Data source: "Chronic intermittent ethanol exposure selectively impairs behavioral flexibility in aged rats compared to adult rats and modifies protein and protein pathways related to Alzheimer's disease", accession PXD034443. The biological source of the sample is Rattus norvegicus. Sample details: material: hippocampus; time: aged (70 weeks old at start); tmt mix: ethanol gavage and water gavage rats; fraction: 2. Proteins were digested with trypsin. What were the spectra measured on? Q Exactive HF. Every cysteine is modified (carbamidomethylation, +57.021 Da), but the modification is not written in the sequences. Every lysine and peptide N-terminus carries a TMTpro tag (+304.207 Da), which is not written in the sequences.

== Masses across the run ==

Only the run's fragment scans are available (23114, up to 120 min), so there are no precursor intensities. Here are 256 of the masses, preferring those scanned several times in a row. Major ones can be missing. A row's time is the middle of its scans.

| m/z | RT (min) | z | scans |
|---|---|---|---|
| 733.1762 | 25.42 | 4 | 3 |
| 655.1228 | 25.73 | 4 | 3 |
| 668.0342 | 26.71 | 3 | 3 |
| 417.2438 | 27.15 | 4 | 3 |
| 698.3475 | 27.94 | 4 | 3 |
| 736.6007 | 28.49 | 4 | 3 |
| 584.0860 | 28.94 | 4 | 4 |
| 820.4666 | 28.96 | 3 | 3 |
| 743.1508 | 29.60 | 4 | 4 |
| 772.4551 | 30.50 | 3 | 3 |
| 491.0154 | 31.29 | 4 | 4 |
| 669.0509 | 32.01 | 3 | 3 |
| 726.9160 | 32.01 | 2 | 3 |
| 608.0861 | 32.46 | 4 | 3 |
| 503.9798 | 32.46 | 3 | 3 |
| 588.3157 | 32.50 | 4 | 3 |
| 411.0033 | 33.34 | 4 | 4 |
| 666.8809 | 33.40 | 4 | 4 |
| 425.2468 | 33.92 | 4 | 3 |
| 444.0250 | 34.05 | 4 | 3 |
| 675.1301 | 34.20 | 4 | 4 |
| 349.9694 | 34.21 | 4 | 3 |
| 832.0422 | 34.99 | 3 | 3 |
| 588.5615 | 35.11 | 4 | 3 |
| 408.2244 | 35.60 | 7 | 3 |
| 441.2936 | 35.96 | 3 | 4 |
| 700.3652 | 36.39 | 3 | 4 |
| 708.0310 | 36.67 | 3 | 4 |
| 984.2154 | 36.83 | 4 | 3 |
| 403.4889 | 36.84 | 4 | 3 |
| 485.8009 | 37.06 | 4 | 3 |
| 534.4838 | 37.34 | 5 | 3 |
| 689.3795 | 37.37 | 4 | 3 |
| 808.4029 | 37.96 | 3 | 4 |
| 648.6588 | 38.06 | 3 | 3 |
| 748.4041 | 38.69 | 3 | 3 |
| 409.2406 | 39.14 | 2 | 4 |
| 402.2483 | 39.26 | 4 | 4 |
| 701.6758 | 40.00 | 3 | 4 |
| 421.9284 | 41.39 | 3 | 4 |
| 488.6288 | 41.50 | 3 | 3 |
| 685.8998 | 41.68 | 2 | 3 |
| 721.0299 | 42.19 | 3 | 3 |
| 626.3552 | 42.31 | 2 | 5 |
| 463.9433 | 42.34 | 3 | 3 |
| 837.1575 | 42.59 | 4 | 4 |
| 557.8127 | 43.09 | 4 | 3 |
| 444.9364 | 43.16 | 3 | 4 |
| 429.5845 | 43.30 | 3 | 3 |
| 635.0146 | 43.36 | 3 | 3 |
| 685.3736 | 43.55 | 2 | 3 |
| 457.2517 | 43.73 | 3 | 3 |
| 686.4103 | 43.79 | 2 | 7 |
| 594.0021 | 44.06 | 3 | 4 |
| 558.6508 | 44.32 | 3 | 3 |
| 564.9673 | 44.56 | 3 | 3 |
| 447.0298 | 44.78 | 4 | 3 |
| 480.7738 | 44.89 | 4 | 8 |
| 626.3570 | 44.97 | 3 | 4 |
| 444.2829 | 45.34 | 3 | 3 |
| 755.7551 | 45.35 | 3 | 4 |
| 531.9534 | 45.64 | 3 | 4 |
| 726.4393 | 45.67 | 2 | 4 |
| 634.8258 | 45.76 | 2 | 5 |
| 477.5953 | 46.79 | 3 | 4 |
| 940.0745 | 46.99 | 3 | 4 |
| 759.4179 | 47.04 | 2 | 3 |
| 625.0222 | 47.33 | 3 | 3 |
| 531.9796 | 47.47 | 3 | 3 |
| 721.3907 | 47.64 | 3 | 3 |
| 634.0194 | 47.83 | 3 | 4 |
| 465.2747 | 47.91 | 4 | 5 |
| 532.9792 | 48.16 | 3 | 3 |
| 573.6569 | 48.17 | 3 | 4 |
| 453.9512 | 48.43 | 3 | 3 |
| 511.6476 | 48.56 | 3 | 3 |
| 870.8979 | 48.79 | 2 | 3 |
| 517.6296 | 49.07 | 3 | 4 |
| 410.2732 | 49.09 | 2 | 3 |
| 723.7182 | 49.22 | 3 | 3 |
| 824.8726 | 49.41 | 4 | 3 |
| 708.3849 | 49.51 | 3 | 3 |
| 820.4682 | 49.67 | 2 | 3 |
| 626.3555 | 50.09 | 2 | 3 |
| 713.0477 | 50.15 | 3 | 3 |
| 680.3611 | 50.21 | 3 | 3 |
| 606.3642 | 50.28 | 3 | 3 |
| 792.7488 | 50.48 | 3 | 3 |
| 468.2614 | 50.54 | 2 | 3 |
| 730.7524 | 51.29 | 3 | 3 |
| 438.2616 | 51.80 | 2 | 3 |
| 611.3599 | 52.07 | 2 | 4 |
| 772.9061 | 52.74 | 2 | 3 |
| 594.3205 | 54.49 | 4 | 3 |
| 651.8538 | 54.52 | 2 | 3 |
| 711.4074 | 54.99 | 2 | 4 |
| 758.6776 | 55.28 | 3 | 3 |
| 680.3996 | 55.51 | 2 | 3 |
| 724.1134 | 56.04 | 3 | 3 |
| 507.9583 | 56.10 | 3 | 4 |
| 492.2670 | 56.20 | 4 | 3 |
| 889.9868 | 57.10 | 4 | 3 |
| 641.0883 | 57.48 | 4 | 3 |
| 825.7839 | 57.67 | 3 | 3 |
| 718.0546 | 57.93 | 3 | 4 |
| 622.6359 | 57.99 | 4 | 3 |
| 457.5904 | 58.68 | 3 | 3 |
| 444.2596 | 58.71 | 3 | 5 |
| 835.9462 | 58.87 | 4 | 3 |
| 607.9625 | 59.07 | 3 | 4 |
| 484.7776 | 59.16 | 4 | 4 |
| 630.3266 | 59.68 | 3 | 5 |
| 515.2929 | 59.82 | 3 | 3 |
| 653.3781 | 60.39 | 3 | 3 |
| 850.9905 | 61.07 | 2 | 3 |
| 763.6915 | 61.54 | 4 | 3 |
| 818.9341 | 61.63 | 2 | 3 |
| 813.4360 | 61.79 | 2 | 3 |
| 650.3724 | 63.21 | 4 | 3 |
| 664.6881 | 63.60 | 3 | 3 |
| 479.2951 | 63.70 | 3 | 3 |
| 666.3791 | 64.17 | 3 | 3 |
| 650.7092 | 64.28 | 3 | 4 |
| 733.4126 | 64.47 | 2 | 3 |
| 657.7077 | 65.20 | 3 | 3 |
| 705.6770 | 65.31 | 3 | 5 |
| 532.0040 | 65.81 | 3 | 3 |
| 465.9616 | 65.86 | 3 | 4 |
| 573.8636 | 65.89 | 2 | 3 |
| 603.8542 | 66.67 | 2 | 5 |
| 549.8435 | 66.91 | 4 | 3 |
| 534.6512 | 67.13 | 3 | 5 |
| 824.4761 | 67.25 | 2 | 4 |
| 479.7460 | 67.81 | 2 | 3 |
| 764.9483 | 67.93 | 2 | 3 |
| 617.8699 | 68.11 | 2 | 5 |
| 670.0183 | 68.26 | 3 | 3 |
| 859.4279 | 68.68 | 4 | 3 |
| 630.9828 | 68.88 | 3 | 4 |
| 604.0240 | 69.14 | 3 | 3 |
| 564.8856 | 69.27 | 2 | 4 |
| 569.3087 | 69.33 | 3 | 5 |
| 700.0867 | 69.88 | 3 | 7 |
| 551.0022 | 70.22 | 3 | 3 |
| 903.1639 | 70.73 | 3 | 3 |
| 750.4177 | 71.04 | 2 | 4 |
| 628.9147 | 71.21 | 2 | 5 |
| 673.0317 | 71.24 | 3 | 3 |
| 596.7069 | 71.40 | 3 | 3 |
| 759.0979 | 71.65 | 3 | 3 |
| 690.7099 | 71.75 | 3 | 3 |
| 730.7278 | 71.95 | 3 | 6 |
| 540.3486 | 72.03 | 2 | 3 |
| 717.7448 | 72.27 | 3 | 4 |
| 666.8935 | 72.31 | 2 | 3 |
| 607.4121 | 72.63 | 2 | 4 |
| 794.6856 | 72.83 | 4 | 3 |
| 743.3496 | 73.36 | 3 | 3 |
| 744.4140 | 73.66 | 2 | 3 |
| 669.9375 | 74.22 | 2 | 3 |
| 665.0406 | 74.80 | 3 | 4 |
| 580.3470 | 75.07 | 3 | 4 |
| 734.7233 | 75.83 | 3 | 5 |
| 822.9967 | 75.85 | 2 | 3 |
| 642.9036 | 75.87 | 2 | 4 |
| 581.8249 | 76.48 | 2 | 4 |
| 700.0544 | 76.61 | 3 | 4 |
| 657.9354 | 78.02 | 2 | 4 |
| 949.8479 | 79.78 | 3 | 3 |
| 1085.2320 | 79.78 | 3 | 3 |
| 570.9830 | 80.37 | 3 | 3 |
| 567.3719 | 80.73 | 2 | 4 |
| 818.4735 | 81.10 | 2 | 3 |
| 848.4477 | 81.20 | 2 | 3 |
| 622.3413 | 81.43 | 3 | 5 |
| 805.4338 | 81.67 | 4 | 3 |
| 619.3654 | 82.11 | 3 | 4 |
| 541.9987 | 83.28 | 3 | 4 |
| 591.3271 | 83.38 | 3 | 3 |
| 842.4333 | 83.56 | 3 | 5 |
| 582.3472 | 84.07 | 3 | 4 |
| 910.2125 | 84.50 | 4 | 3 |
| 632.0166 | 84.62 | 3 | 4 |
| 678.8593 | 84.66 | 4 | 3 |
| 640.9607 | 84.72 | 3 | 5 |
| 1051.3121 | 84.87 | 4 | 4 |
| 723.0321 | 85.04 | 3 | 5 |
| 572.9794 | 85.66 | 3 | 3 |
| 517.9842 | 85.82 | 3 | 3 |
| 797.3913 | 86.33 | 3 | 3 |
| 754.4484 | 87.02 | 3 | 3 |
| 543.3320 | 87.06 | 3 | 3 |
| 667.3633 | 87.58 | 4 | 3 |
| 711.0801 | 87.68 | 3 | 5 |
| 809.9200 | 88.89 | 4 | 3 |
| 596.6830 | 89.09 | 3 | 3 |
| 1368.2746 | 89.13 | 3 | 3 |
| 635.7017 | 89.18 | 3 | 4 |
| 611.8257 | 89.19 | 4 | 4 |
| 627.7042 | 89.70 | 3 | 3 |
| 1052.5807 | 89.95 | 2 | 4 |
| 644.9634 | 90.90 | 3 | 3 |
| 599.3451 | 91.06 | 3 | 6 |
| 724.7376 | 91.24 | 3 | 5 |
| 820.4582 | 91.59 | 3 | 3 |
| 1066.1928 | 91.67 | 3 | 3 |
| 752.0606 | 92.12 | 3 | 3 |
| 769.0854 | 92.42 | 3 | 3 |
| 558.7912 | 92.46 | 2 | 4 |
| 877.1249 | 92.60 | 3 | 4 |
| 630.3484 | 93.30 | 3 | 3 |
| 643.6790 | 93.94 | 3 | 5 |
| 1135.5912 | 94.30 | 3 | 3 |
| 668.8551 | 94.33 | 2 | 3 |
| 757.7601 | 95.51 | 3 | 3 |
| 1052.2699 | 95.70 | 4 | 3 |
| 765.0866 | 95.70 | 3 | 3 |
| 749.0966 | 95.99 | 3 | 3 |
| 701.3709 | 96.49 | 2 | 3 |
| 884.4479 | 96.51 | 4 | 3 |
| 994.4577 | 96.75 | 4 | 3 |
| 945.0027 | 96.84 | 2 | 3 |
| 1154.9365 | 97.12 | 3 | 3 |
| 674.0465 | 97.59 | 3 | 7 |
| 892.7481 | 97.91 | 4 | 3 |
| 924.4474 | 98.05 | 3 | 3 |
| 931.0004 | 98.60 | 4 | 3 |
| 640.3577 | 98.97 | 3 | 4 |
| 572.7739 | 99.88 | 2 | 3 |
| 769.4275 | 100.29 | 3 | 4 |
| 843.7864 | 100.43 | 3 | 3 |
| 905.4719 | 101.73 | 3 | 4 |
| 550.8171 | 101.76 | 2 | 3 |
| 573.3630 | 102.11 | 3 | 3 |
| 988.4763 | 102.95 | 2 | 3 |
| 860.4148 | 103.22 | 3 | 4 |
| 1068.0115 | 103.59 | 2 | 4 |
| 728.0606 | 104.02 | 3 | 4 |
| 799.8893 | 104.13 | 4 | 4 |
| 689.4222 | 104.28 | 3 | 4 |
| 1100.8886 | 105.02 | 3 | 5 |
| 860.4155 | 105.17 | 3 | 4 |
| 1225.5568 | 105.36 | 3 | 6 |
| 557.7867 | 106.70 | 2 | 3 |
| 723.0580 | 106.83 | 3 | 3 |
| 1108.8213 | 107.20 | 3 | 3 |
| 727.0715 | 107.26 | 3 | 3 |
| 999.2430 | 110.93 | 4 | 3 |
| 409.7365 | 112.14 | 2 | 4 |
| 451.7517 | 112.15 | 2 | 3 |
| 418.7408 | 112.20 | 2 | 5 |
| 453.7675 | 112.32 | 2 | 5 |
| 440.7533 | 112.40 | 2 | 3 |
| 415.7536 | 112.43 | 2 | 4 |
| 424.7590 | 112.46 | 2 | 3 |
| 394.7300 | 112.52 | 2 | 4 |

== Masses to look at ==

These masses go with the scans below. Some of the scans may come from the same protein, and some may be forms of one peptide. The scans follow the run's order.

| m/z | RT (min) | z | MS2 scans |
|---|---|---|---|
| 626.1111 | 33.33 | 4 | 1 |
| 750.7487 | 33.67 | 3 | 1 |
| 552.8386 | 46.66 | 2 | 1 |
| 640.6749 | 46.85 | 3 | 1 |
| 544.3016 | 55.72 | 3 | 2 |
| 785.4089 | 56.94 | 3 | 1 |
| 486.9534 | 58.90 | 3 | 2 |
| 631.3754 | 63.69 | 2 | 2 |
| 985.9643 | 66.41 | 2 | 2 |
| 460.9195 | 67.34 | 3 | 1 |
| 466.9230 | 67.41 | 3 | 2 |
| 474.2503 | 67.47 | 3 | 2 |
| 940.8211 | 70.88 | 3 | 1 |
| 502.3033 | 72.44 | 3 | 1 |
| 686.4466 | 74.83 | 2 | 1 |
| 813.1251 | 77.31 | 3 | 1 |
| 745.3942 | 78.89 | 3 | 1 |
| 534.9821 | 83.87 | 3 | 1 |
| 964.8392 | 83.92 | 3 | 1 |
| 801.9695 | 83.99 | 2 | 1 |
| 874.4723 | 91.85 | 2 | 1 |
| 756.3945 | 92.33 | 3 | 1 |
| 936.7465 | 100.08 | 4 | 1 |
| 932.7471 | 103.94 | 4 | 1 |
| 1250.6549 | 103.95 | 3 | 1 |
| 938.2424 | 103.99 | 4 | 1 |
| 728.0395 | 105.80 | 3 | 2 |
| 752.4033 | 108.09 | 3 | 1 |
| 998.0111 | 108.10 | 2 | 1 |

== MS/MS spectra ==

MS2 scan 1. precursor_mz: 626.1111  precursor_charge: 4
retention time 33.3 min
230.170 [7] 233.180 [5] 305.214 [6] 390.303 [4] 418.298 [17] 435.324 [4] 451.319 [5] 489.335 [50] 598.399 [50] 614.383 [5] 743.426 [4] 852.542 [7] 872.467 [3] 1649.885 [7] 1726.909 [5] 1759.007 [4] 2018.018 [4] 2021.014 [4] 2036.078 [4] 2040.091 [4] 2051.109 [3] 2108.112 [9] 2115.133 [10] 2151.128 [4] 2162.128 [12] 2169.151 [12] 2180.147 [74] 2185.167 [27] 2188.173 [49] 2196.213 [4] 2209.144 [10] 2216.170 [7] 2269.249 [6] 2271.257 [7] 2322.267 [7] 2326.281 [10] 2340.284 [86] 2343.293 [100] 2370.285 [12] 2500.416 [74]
Matched peaks: intact tag 305.214, y1 451.319, y2 614.383, y3 743.426, b2 852.542, y4 872.467, y8 1649.885, b7 1759.007, b9 2051.109
Putative peptide: KN[Deamidated]SKEEEEYK
Confidence: 0.75

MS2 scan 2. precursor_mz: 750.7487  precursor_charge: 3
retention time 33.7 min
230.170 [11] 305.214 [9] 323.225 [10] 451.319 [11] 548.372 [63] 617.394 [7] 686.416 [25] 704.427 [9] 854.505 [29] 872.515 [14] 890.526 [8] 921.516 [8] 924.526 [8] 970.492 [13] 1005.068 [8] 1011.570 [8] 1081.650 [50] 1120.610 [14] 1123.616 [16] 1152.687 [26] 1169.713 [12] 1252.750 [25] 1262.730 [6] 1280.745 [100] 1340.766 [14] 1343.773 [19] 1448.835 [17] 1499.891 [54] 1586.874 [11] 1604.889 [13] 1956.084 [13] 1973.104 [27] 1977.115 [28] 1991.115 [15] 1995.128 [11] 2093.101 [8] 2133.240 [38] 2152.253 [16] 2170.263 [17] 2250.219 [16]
Matched peaks: intact tag 305.214, y1 451.319, y2 548.372, y3-H3PO4 617.394, y4-H3PO4 704.427, y6-H3PO4 872.515, y6 970.492, b4 1081.650, b5 1152.687, a6 1252.750, b6-H2O 1262.730, b6 1280.745, b8 1448.835, b10-H3PO4 1604.889, p 2250.219
Putative peptide: KQTDAQPASS[Phospho]PK
Confidence: 0.95

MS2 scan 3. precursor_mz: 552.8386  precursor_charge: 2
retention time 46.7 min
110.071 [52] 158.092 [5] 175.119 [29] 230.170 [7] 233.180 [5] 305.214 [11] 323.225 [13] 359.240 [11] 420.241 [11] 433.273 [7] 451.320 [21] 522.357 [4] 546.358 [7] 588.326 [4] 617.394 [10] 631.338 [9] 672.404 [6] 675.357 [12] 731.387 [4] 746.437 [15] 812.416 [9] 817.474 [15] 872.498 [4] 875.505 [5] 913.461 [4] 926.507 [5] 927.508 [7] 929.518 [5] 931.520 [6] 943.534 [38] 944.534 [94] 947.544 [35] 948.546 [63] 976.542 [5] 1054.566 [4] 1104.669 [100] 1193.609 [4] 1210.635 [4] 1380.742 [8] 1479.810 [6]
Matched peaks: y1-NH3 158.092, y1 175.119, intact tag 305.214, y3 359.240, b1 433.273, b2 546.358, b3 617.394, y6 672.404, b4 746.437, b5 817.474, p 1104.669
Putative peptide: QLAEALR
Confidence: 0.50
Other candidates: QIAEALR - 0.50

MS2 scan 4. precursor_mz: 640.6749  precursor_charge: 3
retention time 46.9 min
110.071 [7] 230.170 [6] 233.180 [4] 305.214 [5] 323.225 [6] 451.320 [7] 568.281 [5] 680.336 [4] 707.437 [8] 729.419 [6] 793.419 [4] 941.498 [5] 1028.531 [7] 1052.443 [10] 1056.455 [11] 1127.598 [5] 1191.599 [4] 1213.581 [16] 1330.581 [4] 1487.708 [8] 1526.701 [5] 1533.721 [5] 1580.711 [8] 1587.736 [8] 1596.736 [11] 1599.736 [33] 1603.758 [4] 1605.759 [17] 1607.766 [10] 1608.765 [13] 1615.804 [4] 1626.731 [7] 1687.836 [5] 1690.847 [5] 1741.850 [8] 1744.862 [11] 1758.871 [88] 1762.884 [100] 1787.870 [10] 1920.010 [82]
Matched peaks: intact tag 305.214, y1 451.320, b3 680.336, y5 707.437, b4 793.419, y7 941.498, y8 1028.531, y9 1127.598, b8 1213.581, p 1920.010
Putative peptide: NCTIVSPDAGGAK + a sodium ion in place of a proton (+21.982 Da) (site open)
Confidence: 0.40

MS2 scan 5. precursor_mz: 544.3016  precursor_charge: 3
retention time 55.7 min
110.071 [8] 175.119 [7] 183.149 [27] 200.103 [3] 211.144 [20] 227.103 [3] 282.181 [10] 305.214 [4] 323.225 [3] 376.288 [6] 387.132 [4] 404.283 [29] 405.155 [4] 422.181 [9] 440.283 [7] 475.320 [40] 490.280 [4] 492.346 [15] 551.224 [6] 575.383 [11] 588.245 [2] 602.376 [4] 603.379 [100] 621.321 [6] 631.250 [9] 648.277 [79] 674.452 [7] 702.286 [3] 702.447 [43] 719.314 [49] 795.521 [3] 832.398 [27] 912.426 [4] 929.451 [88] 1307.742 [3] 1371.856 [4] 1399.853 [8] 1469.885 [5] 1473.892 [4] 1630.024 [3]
Matched peaks: y1 175.119, int PL-CO 183.149, int AQ 200.103, int PL 211.144, int PE 227.103, int PLA 282.181, intact tag 305.214, a1 376.288, int PEC 387.132, b1 404.283, y3-NH3 405.155, y3 422.181, b2 475.320, y4 551.224, a3 575.383, b3 603.379, y5-NH3 631.250, y5 648.277, a4 674.452, y6-NH3 702.286, b4 702.447, y6 719.314, y7 832.398, y8-NH3 912.426, y8 929.451
Putative peptide: VAQVPLAPECSR
Confidence: 0.99

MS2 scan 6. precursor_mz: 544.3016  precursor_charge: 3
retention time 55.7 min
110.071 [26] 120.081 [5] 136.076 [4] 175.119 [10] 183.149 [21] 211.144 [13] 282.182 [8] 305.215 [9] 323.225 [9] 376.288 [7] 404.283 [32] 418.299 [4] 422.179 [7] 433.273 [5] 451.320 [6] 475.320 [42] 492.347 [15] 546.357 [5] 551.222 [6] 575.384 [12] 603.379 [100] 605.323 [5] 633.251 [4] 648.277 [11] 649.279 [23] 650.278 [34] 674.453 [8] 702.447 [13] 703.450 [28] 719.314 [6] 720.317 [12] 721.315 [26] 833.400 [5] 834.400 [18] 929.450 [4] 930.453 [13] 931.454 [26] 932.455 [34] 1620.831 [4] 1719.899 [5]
The same precursor as scan 5 and at about the same time. Recurring here: scan 5's b3, b4, y1, y3, y4, y5, y6 and y8.
Matched peaks: y1 175.119, int PLA 282.182, intact tag 305.215, a1 376.288, b1 404.283, y3 422.179, b2 475.320, y4 551.222, a3 575.384, b3 603.379, y5 648.277, a4 674.453, b4 702.447, y6 719.314, y8 929.450
Putative peptide: VAQVPLAPECSR
Confidence: 0.99

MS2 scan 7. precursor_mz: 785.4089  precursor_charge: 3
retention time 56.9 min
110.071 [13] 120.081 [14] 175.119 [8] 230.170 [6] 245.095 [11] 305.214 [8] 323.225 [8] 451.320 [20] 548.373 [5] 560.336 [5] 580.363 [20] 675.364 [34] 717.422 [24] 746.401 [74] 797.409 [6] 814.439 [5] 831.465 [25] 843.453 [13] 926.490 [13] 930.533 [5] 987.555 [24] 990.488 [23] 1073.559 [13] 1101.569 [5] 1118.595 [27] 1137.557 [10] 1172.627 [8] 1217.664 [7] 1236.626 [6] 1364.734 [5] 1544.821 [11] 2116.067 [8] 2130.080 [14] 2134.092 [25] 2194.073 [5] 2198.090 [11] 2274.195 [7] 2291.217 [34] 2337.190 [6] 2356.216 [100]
Matched peaks: immonium H 110.071, immonium F 120.081, int PM[Oxidation] 245.095, intact tag 305.214, y1 451.320, b3 560.336, y2 580.363, b4 675.364, y3 717.422, b5 746.401, y4-NH3 814.439, y4 831.465, b6 843.453, b7-CH4SO 926.490, y5 930.533, y6 987.555, b7 990.488, b8-CH4SO 1073.559, y7-NH3 1101.569, y7 1118.595, b8 1137.557, b9-CH4SO 1172.627, y8 1217.664, b9 1236.626, y9 1364.734, y11-CH4SO 1544.821
Putative peptide: PSADAPM[Oxidation]FVMGVNHEK
Confidence: 0.98

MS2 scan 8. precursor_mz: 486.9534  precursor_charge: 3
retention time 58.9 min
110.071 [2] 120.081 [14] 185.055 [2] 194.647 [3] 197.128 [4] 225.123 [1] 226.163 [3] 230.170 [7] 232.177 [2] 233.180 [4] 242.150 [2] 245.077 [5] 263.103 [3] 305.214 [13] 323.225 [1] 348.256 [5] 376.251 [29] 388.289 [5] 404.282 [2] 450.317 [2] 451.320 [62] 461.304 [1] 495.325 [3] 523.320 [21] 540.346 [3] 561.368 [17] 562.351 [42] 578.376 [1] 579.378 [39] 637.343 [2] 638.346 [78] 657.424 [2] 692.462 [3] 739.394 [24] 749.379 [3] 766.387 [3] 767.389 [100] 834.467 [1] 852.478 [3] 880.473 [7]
Matched peaks: immonium F 120.081, y1++ 226.163, int LQ 242.150, int DE 245.077, int FD 263.103, intact tag 305.214, a1 348.256, b1 376.251, y1 451.320, a2 495.325, b2 523.320, y2-H2O 561.368, y2-NH3 562.351, y2 579.378, b3 638.346, y3 692.462, a4 739.394, b4-H2O 749.379, b4 767.389, a5 852.478, b5 880.473
Putative peptide: AFDELQK
Confidence: 0.99

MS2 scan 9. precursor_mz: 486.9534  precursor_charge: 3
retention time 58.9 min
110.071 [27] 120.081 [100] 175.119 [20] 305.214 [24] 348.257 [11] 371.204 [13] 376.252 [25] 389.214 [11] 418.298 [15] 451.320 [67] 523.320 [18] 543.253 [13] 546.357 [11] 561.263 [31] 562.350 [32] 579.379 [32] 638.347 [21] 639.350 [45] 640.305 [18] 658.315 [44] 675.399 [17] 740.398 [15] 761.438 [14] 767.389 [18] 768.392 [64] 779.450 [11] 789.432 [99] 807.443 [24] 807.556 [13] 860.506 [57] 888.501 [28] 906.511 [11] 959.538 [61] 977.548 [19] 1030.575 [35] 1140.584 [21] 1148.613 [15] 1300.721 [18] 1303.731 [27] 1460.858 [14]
The same precursor as scan 8 and at about the same time. Recurring here: that scan's b1, b2, b3, b4, y1 and y2.
Matched peaks: immonium F 120.081, intact tag 305.214, a1 348.257, b1 376.252, y1 451.320, b2 523.320, y2-NH3 562.350, y2 579.379, b3 638.347, b4 767.389
Putative peptide: AFDELQK
Confidence: 0.99

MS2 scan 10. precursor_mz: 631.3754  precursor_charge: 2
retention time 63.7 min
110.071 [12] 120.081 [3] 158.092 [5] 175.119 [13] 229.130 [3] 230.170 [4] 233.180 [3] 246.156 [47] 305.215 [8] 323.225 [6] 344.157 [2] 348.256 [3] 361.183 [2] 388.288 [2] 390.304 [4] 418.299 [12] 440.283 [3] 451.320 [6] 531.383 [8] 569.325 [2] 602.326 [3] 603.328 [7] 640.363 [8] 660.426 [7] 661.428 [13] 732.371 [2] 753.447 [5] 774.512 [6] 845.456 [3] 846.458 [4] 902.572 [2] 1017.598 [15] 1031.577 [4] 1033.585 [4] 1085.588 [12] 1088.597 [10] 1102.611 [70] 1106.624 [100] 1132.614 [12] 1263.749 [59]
Matched peaks: y1-NH3 158.092, y1 175.119, y2-NH3 229.130, y2 246.156, intact tag 305.215, y3-NH3 344.157, y3 361.183, a1 390.304, b1 418.299, b2 531.383, y5 602.326, b3 660.426
Putative peptide: LLELQDAR
Confidence: 0.99

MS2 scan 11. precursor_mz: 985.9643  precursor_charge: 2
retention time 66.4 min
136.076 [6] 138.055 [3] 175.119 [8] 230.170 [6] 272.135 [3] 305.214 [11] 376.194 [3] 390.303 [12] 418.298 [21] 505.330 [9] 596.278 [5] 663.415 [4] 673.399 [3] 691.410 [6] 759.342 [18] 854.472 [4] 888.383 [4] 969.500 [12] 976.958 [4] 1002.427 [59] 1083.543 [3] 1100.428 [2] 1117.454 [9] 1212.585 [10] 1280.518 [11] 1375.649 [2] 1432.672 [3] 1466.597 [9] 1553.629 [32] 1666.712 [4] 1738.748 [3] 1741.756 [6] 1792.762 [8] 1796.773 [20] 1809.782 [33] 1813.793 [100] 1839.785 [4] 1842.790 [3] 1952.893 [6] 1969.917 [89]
Matched peaks: immonium Y 136.076, y1 175.119, y2-NH3 272.135, intact tag 305.214, y3 376.194, a1 390.303, b1 418.298, b2 505.330, y5 596.278, a3 663.415, b3-H2O 673.399, b3 691.410, y6 759.342, b4 854.472, y7 888.383, b5 969.500, p-H2O++ 976.958, y8 1002.427, b6 1083.543, y9-NH3 1100.428, y9 1117.454, b7 1212.585, y10 1280.518, b8 1375.649, b9 1432.672, y11 1466.597, y12 1553.629
Putative peptide: ISWYDNEYGYSNR
Confidence: 0.99

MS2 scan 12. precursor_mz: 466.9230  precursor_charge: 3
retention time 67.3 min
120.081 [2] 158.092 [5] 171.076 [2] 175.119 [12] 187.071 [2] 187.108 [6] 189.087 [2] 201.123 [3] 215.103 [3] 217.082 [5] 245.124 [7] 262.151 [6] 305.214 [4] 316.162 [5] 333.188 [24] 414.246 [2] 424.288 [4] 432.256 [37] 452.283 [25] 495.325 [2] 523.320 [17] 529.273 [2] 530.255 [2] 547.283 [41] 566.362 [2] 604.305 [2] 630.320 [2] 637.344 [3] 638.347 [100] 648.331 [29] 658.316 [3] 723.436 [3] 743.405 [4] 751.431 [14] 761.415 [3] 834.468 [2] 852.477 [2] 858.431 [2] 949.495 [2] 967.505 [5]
Matched peaks: immonium F 120.081, y1-NH3 158.092, y1 175.119, int AD 187.071, int DV-CO 187.108, int TD-CO 189.087, int DV 215.103, int TD 217.082, y2-NH3 245.124, y2 262.151, intact tag 305.214, y3-NH3 316.162, y3 333.188, y4-H2O 414.246, a1 424.288, y4 432.256, b1 452.283, a2 495.325, b2 523.320, y5-H2O 529.273, y5-NH3 530.255, y5 547.283, y6-H2O 630.320, b3 638.347, y6 648.331, a4 723.436, y7-H2O 743.405, b4 751.431, y7 761.415, b5-H2O 834.468, b5 852.477, y8-H2O 858.431, b6-H2O 949.495, b6 967.505
Putative peptide: FADLTDVASR
Confidence: 0.99

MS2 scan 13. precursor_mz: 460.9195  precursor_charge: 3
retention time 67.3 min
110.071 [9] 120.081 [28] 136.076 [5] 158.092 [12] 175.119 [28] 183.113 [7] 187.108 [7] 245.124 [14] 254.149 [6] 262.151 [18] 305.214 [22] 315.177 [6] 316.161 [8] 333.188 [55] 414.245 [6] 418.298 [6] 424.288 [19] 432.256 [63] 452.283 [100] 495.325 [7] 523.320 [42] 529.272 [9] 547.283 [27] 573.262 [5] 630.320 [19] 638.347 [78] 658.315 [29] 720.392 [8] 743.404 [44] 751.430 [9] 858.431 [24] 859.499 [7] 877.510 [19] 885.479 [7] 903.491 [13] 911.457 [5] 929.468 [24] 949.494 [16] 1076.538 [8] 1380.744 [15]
Compared with scan 12, this peptide measures about 18.01 Da lighter. Shared peaks include that scan's b2, b3, b4, y1, y2, y3, y4 and y5. Shifted by that mass: scan 12's b6 to 949.494, y6 to 630.320, y7 to 743.404.
Matched peaks: immonium F 120.081, y1-NH3 158.092, y1 175.119, y2-NH3 245.124, y2 262.151, intact tag 305.214, y3-H2O 315.177, y3-NH3 316.161, y3 333.188, y4-H2O 414.245, a1 424.288, y4 432.256, b1 452.283, a2 495.325, b2 523.320, y5-H2O 529.272, y5 547.283, y6 630.320, b3 638.347, y7 743.404, b4 751.430, y8 858.431, y9-H2O 911.457, y9 929.468, b6 949.494, p 1380.744
Putative peptide: FADLT[Dehydrated]DVASR
Confidence: 0.85
Other candidates: FADLTD[Dehydrated]VASR - 0.05

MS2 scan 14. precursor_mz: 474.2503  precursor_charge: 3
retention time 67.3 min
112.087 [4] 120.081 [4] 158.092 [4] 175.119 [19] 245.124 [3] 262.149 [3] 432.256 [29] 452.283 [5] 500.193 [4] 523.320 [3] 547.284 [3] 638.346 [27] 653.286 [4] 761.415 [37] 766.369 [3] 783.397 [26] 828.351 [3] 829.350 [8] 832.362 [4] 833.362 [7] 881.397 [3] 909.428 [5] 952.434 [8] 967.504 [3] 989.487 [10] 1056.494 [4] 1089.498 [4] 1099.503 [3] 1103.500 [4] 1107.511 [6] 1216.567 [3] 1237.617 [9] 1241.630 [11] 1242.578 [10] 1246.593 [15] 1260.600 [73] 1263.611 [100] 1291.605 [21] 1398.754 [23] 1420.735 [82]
Relative to scan 12, the neutral mass is about 21.98 Da heavier. The peaks in common include scan 12's b1, b2, y1, y2, y4, y5 and y7. Moved by the same mass: scan 12's b6 to 989.487.
Matched peaks: immonium R-NH3 112.087, immonium F 120.081, y1-NH3 158.092, y1 175.119, y2-NH3 245.124, y2 262.149, y4 432.256, b1 452.283, b2 523.320, y5 547.284, y7 761.415, y8-NH3 881.397, y9-NH3 952.434, b6 989.487, p 1420.735
Putative peptide: FADLTDVASR, carrying a sodium ion in place of a proton (+21.982 Da) at an undetermined site
Confidence: 0.90

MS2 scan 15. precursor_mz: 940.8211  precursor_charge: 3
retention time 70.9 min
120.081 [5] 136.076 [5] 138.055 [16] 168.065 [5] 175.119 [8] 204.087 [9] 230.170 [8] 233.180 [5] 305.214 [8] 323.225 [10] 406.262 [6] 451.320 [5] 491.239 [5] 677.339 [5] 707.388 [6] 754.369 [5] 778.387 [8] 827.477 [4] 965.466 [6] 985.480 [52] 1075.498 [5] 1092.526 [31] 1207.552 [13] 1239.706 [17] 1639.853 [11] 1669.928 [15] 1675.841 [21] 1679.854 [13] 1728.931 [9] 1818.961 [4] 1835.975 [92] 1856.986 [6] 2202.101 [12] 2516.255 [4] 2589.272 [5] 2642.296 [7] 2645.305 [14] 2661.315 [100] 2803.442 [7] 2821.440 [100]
Matched peaks: immonium Y 136.076, y1 175.119, intact tag 305.214, b1 406.262, y4 491.239, y6 677.339, b4 707.388, y7 778.387, b6 985.480, y9-NH3 1075.498, y9 1092.526, y10 1207.552, y11 1639.853, b10 1728.931, y13-NH3 1818.961, y13 1835.975, b11 1856.986
Putative peptide: TVDSYDPVKDQWTSVANMR
Confidence: 0.99

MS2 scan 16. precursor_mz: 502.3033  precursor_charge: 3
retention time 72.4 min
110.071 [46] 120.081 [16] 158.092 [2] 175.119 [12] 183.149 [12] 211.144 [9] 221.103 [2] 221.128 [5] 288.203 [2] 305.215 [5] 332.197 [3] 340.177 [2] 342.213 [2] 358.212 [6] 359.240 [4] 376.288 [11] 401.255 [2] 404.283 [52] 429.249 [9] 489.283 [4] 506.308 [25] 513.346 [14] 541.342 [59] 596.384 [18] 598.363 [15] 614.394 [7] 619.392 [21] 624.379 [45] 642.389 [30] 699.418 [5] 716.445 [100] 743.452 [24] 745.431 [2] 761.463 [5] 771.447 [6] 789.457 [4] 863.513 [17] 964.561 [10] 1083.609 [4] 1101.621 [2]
Matched peaks: immonium H 110.071, immonium F 120.081, y1-NH3 158.092, y1 175.119, int PL-CO 183.149, int PL 211.144, y2 288.203, intact tag 305.215, int LFA 332.197, y3-NH3 342.213, int FPL 358.212, y3 359.240, a1 376.288, b1 404.283, int PLFA 429.249, y4-NH3 489.283, y4 506.308, a2 513.346, b2 541.342, a3 614.394, y5 619.392, b3-H2O 624.379, b3 642.389, y6-NH3 699.418, y6 716.445, a4 761.463, b4-H2O 771.447, b4 789.457, y7 863.513, y8 964.561, y9-H2O 1083.609, y9 1101.621
Putative peptide: VHTFPLFAIR
Confidence: 0.99

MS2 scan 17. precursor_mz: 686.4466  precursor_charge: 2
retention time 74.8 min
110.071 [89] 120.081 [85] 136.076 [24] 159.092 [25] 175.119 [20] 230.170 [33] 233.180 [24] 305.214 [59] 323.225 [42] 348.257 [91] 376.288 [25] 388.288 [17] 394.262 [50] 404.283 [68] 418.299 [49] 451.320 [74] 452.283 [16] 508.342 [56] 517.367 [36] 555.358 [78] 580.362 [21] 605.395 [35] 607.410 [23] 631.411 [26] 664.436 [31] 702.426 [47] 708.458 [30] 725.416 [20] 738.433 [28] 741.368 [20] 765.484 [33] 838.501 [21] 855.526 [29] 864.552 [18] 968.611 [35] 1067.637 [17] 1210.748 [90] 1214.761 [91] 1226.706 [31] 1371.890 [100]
Matched peaks: immonium F 120.081, intact tag 305.214, a1 376.288, b1 404.283, y1 451.320, y2 508.342, b2 517.367, y3 607.410, b3 664.436, y4 708.458, b4 765.484, y5-NH3 838.501, y5 855.526, b5 864.552, y6 968.611, p 1371.890
Putative peptide: VLFTVGK
Confidence: 0.99

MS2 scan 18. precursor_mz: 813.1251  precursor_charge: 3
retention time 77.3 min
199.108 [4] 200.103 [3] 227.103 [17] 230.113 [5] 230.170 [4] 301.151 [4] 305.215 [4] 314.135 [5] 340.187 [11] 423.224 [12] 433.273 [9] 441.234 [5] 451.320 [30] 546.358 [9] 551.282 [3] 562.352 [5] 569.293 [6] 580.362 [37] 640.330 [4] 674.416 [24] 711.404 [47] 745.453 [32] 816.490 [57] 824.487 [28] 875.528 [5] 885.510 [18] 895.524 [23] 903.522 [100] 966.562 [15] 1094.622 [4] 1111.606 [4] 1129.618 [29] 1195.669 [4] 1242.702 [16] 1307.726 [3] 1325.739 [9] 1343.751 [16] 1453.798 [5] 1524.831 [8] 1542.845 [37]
Matched peaks: int PE-CO 199.108, int QA 200.103, int PE 227.103, int TQ 230.113, int TQA 301.151, intact tag 305.215, int SPE 314.135, int PEL 340.187, b1 433.273, int PELT 441.234, y1 451.320, b2 546.358, y2-H2O 562.352, int PELTQ 569.293, y2 580.362, int PELTQA 640.330, b3 674.416, y3 711.404, b4 745.453, b5 816.490, y4 824.487, a6 875.528, b6-H2O 885.510, y5 895.524, b6 903.522, y6 966.562, y7 1094.622, b8-H2O 1111.606, b8 1129.618, y8 1195.669, b9 1242.702, b10-H2O 1325.739, b10 1343.751, b11-H2O 1453.798, b12-H2O 1524.831, b12 1542.845
Putative peptide: QLQAASPELTQAALMEK
Confidence: 0.99

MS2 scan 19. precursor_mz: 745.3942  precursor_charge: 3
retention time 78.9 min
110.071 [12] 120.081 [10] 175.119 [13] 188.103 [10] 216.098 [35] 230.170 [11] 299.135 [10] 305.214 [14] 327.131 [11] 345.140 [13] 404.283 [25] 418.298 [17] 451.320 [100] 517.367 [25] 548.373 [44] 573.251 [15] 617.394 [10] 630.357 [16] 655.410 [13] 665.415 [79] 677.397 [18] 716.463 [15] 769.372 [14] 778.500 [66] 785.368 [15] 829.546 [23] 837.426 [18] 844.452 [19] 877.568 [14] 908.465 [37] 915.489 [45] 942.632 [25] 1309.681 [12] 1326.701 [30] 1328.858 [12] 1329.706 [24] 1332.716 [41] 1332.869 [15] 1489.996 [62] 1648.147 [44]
Matched peaks: y1 175.119, int PSN 299.135, intact tag 305.214, b1 404.283, b2 517.367, y5 630.357, b3 677.397, b4 837.426, y7 844.452, b5 908.465, y8 915.489, y12-NH3 1309.681, y12 1326.701
Putative peptide: VLCCAPSNIAVDNLVER
Confidence: 0.99

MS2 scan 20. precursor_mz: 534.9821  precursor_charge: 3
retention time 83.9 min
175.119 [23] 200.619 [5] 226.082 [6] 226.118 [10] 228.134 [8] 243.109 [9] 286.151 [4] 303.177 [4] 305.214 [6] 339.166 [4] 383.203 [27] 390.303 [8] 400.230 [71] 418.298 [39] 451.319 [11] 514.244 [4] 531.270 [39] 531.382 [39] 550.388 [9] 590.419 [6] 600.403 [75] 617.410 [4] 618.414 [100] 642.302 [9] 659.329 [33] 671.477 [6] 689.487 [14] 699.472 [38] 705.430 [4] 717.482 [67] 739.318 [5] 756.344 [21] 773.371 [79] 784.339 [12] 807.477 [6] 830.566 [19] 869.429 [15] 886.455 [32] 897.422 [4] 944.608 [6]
Matched peaks: y1 175.119, y3++ 200.619, int PQ 226.118, int LN 228.134, int NQ 243.109, y2-NH3 286.151, y2 303.177, intact tag 305.214, y3-NH3 383.203, a1 390.303, y3 400.230, b1 418.298, y4-NH3 514.244, y4 531.270, b2 531.382, a3 590.419, b3-H2O 600.403, b3 618.414, y5-NH3 642.302, y5 659.329, a4 689.487, b4-H2O 699.472, b4 717.482, y6-NH3 756.344, y6 773.371, b5 830.566, y7-NH3 869.429, y7 886.455, b6 944.608
Putative peptide: LLSVLNQMPQR
Confidence: 0.99

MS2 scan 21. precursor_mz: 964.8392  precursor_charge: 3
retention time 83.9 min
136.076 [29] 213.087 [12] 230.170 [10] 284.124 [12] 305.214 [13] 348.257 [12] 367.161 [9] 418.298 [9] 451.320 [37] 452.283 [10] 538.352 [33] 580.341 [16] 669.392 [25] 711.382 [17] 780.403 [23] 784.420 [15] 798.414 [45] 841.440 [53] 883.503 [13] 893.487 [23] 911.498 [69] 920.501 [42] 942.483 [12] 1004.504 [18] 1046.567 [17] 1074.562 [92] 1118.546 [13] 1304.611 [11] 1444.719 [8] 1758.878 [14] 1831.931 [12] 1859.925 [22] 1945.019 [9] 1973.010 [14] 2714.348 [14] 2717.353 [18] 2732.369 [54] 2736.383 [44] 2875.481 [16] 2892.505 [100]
Matched peaks: none made
Putative peptide: no reliable match

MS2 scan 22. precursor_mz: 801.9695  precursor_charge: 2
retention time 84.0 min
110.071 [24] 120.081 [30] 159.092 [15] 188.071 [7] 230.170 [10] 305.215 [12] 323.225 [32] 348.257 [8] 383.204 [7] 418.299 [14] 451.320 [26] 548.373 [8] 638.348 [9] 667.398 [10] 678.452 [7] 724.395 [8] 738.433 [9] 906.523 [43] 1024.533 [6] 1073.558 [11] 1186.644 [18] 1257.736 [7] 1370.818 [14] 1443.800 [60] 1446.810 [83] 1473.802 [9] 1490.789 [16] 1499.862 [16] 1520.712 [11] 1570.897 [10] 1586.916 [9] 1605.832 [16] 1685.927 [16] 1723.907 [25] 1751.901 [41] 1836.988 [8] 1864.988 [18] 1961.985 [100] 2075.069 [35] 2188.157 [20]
Matched peaks: intact tag 305.215, y3-NH3 383.204, b1 418.299
Putative peptide: LLSVLNQMPQR
Confidence: 0.60

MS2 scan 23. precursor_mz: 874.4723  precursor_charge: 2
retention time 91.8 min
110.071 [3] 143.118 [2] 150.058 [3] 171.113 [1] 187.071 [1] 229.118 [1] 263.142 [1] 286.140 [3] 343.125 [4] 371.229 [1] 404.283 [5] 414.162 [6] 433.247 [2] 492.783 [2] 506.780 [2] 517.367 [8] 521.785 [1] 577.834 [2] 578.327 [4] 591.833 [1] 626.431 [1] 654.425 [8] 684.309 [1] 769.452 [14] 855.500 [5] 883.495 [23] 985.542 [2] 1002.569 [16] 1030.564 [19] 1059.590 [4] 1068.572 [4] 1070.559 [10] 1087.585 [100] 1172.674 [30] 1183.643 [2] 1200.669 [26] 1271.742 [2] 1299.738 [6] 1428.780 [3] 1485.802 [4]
Matched peaks: immonium H 110.071, int GI-CO 143.118, y1 150.058, int GI 171.113, int EG 187.071, int VE 229.118, y2 263.142, int VEG 286.140, b1 404.283, b6-H2O++ 506.780, b2 517.367, b8-H2O++ 591.833, a3 626.431, b3 654.425, b4 769.452, a5 855.500, b5 883.495, a6 1002.569, b6 1030.564, a7 1059.590, b7-NH3 1070.559, b7 1087.585, a8 1172.674, b8-NH3 1183.643, b8 1200.669, a9 1271.742, b9 1299.738, b10 1428.780, b11 1485.802
Putative peptide: VIHDNFGIVEGLM
Confidence: 0.99

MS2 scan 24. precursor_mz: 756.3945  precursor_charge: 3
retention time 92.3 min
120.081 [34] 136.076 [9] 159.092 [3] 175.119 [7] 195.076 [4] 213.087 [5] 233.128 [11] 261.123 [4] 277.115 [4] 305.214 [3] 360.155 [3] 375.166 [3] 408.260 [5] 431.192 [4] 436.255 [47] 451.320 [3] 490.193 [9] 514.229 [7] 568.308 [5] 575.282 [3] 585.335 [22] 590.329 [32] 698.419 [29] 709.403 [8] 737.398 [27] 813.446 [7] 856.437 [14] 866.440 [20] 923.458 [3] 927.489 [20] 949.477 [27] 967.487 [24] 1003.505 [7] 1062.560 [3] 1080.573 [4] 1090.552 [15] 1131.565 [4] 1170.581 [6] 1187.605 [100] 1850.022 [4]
Matched peaks: immonium F 120.081, immonium Y 136.076, y1 175.119, int PY-CO 233.128, int PY 261.123, intact tag 305.214, int PYN 375.166, a1 408.260, int PGFE 431.192, b1 436.255, int PYND 490.193, y5-NH3 568.308, y5 585.335, b3 590.329, y6 698.419, a4 709.403, b4 737.398, y7 813.446, b5 866.440, y8 927.489, b6-H2O 949.477, b6 967.487, b7-H2O 1062.560, b7 1080.573, y9 1090.552, y10-NH3 1170.581, y10 1187.605
Putative peptide: MPGFETIPYNDLPALER
Confidence: 0.99

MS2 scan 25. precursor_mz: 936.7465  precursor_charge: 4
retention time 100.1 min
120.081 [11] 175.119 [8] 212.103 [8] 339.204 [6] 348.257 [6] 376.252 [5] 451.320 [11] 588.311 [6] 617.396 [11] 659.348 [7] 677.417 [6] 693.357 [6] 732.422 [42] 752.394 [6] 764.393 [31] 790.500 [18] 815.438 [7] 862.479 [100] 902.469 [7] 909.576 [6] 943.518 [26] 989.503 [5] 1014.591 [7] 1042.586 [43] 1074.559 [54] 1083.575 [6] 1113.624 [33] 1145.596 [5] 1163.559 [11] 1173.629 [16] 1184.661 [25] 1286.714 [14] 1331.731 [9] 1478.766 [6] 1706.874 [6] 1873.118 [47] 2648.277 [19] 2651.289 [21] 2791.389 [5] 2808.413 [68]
Matched peaks: immonium F 120.081, y1 175.119, int PN 212.103, int PIQ 339.204, a1 348.257, b1 376.252, b3 617.396, b4 732.422, y8 862.479, b6 943.518, a7 1014.591, b7 1042.586, y10 1074.559, b8 1113.624, y11 1173.629, b9 1184.661, y12 1286.714, b10 1331.731, b11 1478.766, b13 1706.874
Putative peptide: ALQDPNVAAFM[Oxidation]VEPIQGEAGVIVPDPGYLTGVR
Confidence: 0.90

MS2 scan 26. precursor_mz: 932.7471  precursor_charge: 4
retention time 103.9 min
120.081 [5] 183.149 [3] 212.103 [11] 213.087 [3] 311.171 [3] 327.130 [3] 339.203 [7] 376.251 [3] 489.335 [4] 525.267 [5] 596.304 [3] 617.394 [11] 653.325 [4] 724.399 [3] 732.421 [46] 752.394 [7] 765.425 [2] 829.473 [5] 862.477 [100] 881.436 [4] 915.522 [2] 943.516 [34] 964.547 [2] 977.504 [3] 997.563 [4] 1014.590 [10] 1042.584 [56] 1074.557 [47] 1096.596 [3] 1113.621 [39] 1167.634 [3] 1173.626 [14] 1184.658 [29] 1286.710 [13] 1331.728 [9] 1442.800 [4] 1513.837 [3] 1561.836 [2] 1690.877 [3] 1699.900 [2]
Against scan 25, the neutral mass is about 16.00 Da lighter. Shared peaks include that scan's b7, b8, b9, b10, y8, y10, y11 and y12. Moved by the same mass: that scan's b13 to 1690.877.
Matched peaks: immonium F 120.081, int PN 212.103, int DP 213.087, int PNV 311.171, int DPN 327.130, int PIQ 339.203, b1 376.251, b2 489.335, int PIQGE 525.267, int PIQGEA 596.304, b3 617.394, b4 732.421, y7 765.425, b5 829.473, y8 862.477, a6 915.522, b6 943.516, y9 977.504, a7 1014.590, b7 1042.584, y10 1074.557, b8-NH3 1096.596, b8 1113.621, b9-NH3 1167.634, y11 1173.626, b9 1184.658, y12 1286.710, b10 1331.728, y14 1442.800, y15 1513.837, b12 1561.836, b13 1690.877, y17 1699.900
Putative peptide: ALQDPNVAAFMVEPIQGEAGVIVPDPGYLTGVR
Confidence: 0.99

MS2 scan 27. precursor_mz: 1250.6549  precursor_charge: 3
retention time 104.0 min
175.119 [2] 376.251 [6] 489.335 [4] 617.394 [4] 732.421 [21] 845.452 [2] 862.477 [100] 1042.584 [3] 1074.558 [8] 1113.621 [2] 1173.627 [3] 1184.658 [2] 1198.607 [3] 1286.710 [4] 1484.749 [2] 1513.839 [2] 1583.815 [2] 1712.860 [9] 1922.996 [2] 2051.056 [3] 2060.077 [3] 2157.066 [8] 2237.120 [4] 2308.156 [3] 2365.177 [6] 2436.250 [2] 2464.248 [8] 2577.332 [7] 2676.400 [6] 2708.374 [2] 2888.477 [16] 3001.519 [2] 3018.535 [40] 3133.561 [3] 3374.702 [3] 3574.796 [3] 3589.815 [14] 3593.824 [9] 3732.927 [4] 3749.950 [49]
Matched peaks: none made
Putative peptide: unassigned

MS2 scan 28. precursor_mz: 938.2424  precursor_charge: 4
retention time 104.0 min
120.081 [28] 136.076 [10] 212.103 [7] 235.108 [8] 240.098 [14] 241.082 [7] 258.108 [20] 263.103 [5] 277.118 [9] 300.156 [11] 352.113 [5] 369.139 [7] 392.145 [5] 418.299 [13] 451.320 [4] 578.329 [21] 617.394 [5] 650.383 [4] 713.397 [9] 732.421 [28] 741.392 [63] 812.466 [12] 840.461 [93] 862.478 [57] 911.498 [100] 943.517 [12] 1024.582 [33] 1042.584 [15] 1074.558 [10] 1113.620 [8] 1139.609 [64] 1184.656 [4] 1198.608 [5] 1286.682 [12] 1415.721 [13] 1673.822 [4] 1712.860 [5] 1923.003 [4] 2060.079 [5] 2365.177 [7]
Matched peaks: immonium F 120.081, immonium Y 136.076, int GEA-H2O 240.098, int GEA 258.108, b3 617.394, y14-NH3++ 713.397, b4 732.421, y8 862.478, b6 943.517, b7-H2O 1024.582, b7 1042.584, y10 1074.558, b8 1113.620, b9 1184.656, b13 1712.860, b15 1923.003, b20 2365.177
Putative peptide: ALQDPNVAAFMVEPIQGEAGVIVPDPGYLTGVR with a sodium ion in place of a proton (+21.982 Da) (unlocalised)
Confidence: 0.40

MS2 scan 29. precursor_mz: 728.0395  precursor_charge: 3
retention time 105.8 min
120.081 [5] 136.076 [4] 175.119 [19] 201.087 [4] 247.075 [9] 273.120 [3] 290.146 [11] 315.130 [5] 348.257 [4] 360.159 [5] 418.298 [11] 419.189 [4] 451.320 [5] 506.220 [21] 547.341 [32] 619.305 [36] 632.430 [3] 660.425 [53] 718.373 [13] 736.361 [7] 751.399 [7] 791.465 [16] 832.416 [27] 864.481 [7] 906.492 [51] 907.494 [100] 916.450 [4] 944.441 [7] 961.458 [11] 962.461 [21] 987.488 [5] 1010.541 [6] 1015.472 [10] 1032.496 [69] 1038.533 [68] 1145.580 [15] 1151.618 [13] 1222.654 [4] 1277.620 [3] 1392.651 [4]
Matched peaks: y1 175.119, int AE 201.087, int MD 247.075, y2-NH3 273.120, y2 290.146, int AEN 315.130, int LMD 360.159, b1 418.298, y3 419.189, y4 506.220, b2 547.341, y5 619.305, a3 632.430, b3 660.425, y6 718.373, b4 791.465, y7 832.416, b5 906.492, y8 961.458, y9-NH3 1015.472, y9 1032.496, y10 1145.580
Putative peptide: LELMDMIAENVLSEDR
Confidence: 0.99

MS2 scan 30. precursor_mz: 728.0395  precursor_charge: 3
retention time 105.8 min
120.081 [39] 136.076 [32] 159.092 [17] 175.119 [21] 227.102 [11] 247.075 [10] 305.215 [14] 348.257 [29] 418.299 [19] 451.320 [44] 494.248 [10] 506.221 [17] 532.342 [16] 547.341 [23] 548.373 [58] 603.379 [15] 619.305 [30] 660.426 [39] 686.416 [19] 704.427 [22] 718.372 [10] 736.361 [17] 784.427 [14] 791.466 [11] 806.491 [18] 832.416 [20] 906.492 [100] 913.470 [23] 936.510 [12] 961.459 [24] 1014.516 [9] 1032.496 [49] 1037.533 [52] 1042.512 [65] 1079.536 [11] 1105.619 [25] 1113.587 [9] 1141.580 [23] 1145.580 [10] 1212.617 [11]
The same precursor as scan 29 and at about the same time. Recurring here: scan 29's y1, y4, y5, y6, y7, y8, y9 and y10.
Matched peaks: y1 175.119, int MD 247.075, intact tag 305.215, b1 418.299, y4 506.221, b2 547.341, y5 619.305, b3 660.426, y6 718.372, b4 791.466, y7 832.416, b5 906.492, y8 961.459, y9 1032.496, b6 1037.533, y10 1145.580
Putative peptide: LELMDMIAENVLSEDR
Confidence: 0.99

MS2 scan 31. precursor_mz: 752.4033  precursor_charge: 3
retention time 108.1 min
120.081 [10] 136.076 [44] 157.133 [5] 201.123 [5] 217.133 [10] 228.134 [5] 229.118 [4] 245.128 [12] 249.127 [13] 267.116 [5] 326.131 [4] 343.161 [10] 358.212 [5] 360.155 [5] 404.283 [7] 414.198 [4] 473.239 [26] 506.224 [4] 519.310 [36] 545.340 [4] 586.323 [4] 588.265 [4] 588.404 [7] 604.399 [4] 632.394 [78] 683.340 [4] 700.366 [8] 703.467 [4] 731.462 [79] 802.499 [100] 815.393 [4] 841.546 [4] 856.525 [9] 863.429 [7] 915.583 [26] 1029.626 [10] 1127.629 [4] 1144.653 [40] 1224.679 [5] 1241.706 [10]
Matched peaks: immonium F 120.081, immonium Y 136.076, int DI-CO 201.123, int PF-CO 217.133, int IN 228.134, int DI 229.118, int PF 245.128, y2 249.127, int IND 343.161, int PFI 358.212, int DPF 360.155, b1 404.283, int AIND 414.198, int DPFI 473.239, int DLNY 506.224, b2 519.310, int PFIDL 586.323, a3 604.399, b3 632.394, int PFIDLN 700.366, a4 703.467, b4 731.462, b5 802.499, b6 915.583, b7 1029.626, b8-NH3 1127.629, b8 1144.653, b9-NH3 1224.679, b9 1241.706
Putative peptide: VDIVAINDPFIDLNYMV
Confidence: 0.99

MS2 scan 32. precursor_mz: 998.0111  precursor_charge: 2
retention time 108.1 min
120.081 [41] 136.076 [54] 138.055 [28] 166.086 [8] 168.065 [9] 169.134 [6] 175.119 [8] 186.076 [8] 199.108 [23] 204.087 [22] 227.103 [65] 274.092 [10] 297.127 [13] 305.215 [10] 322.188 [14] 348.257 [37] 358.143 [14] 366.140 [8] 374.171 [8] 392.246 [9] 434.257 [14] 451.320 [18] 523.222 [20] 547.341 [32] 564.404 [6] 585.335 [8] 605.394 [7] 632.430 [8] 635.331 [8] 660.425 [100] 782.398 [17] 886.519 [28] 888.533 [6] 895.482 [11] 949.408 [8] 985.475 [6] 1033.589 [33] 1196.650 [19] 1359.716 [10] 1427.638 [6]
Matched peaks: immonium F 120.081, immonium Y 136.076, y1 166.086, int PE-CO 199.108, int PE 227.103, y2 297.127, intact tag 305.215, int PEM 358.143, int PEF 374.171, b1 434.257, y4 523.222, b2 547.341, a3 632.430, b3 660.425, b5 886.519, b6 1033.589, b7 1196.650, b8 1359.716
Putative peptide: ELIPEFYYLPEMF
Confidence: 0.99

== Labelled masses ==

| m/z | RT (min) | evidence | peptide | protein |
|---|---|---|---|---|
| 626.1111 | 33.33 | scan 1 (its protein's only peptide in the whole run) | KN[Deamidated]SKEEEEYK (uncertain) | Fnbp1, if the peptide is right (rests on one peptide) |
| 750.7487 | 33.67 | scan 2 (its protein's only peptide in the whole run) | KQTDAQPASS[Phospho]PK | Grip1 (rests on one peptide) |
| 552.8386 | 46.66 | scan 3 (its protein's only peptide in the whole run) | QLAEALR (I or L uncertain) | Lrrc73 (rests on one peptide) |
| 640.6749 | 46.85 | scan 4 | NCTIVSPDAGGAK + a sodium ion in place of a proton (+21.982 Da) (site open) (only a guess) | Prps1, if the peptide is right |
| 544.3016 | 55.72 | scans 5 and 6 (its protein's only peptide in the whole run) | VAQVPLAPECSR | Gpc1 (rests on one peptide) |
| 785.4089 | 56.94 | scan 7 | PSADAPM[Oxidation]FVMGVNHEK | Gapdh |
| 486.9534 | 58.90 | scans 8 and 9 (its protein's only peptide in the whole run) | AFDELQK | Ckap4 (rests on one peptide) |
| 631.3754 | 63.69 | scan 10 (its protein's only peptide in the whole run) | LLELQDAR | Tars2 (rests on one peptide) |
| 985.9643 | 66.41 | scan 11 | ISWYDNEYGYSNR | Gapdh |
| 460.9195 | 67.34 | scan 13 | FADLT[Dehydrated]DVASR (site uncertain) | Gfap |
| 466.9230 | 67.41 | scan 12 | FADLTDVASR | Gfap |
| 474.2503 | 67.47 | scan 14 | FADLTDVASR plus a sodium ion in place of a proton (+21.982 Da), site not determined | Gfap |
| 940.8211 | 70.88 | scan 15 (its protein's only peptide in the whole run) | TVDSYDPVKDQWTSVANMR | Klhl2 (rests on one peptide) |
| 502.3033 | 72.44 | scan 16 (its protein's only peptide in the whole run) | VHTFPLFAIR | Syvn1 (rests on one peptide) |
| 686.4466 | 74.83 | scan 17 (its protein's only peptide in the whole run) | VLFTVGK | Tcaf1 (rests on one peptide) |
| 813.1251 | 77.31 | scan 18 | QLQAASPELTQAALMEK | Ddc |
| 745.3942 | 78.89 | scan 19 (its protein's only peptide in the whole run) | VLCCAPSNIAVDNLVER | Ighmbp2 (rests on one peptide) |
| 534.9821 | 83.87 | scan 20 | LLSVLNQMPQR | Nbea |
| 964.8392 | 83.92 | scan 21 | unassigned | - |
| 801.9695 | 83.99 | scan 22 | LLSVLNQMPQR (uncertain) | Nbea, if the peptide is right |
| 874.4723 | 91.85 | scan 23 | VIHDNFGIVEGLM | Gapdh |
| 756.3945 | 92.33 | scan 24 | MPGFETIPYNDLPALER | Oat |
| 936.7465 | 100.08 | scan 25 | ALQDPNVAAFM[Oxidation]VEPIQGEAGVIVPDPGYLTGVR | Oat |
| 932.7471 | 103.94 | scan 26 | ALQDPNVAAFMVEPIQGEAGVIVPDPGYLTGVR | Oat |
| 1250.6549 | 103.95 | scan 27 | unassigned | - |
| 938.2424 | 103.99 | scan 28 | ALQDPNVAAFMVEPIQGEAGVIVPDPGYLTGVR with a sodium ion in place of a proton (+21.982 Da); the site is not settled (only a guess) | Oat, if the peptide is right |
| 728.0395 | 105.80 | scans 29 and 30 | LELMDMIAENVLSEDR | Vps33a |
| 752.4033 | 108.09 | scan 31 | VDIVAINDPFIDLNYMV | Gapdh |
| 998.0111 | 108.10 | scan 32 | ELIPEFYYLPEMF | Nbea |

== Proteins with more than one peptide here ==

- Scans 7, 11, 23 and 31: 4 peptides of Glyceraldehyde-3-phosphate dehydrogenase (Gapdh, P04797). These scans cover residues 26-42, 122-137, 161-173 and 309-321 of its 333 residues.
- Scans 20 and 32: 2 peptides of Neurobeachin (Nbea, A0A8I6AP41). These scans cover residues 208-218 and 2422-2434 of its 2956 residues. Scan 22 may belong here too.
- Scans 24, 25 and 26: 2 peptides of Ornithine aminotransferase, mitochondrial (Oat, P04182). These scans cover residues 201-250 of its 439 residues. Scan 28 may belong here too.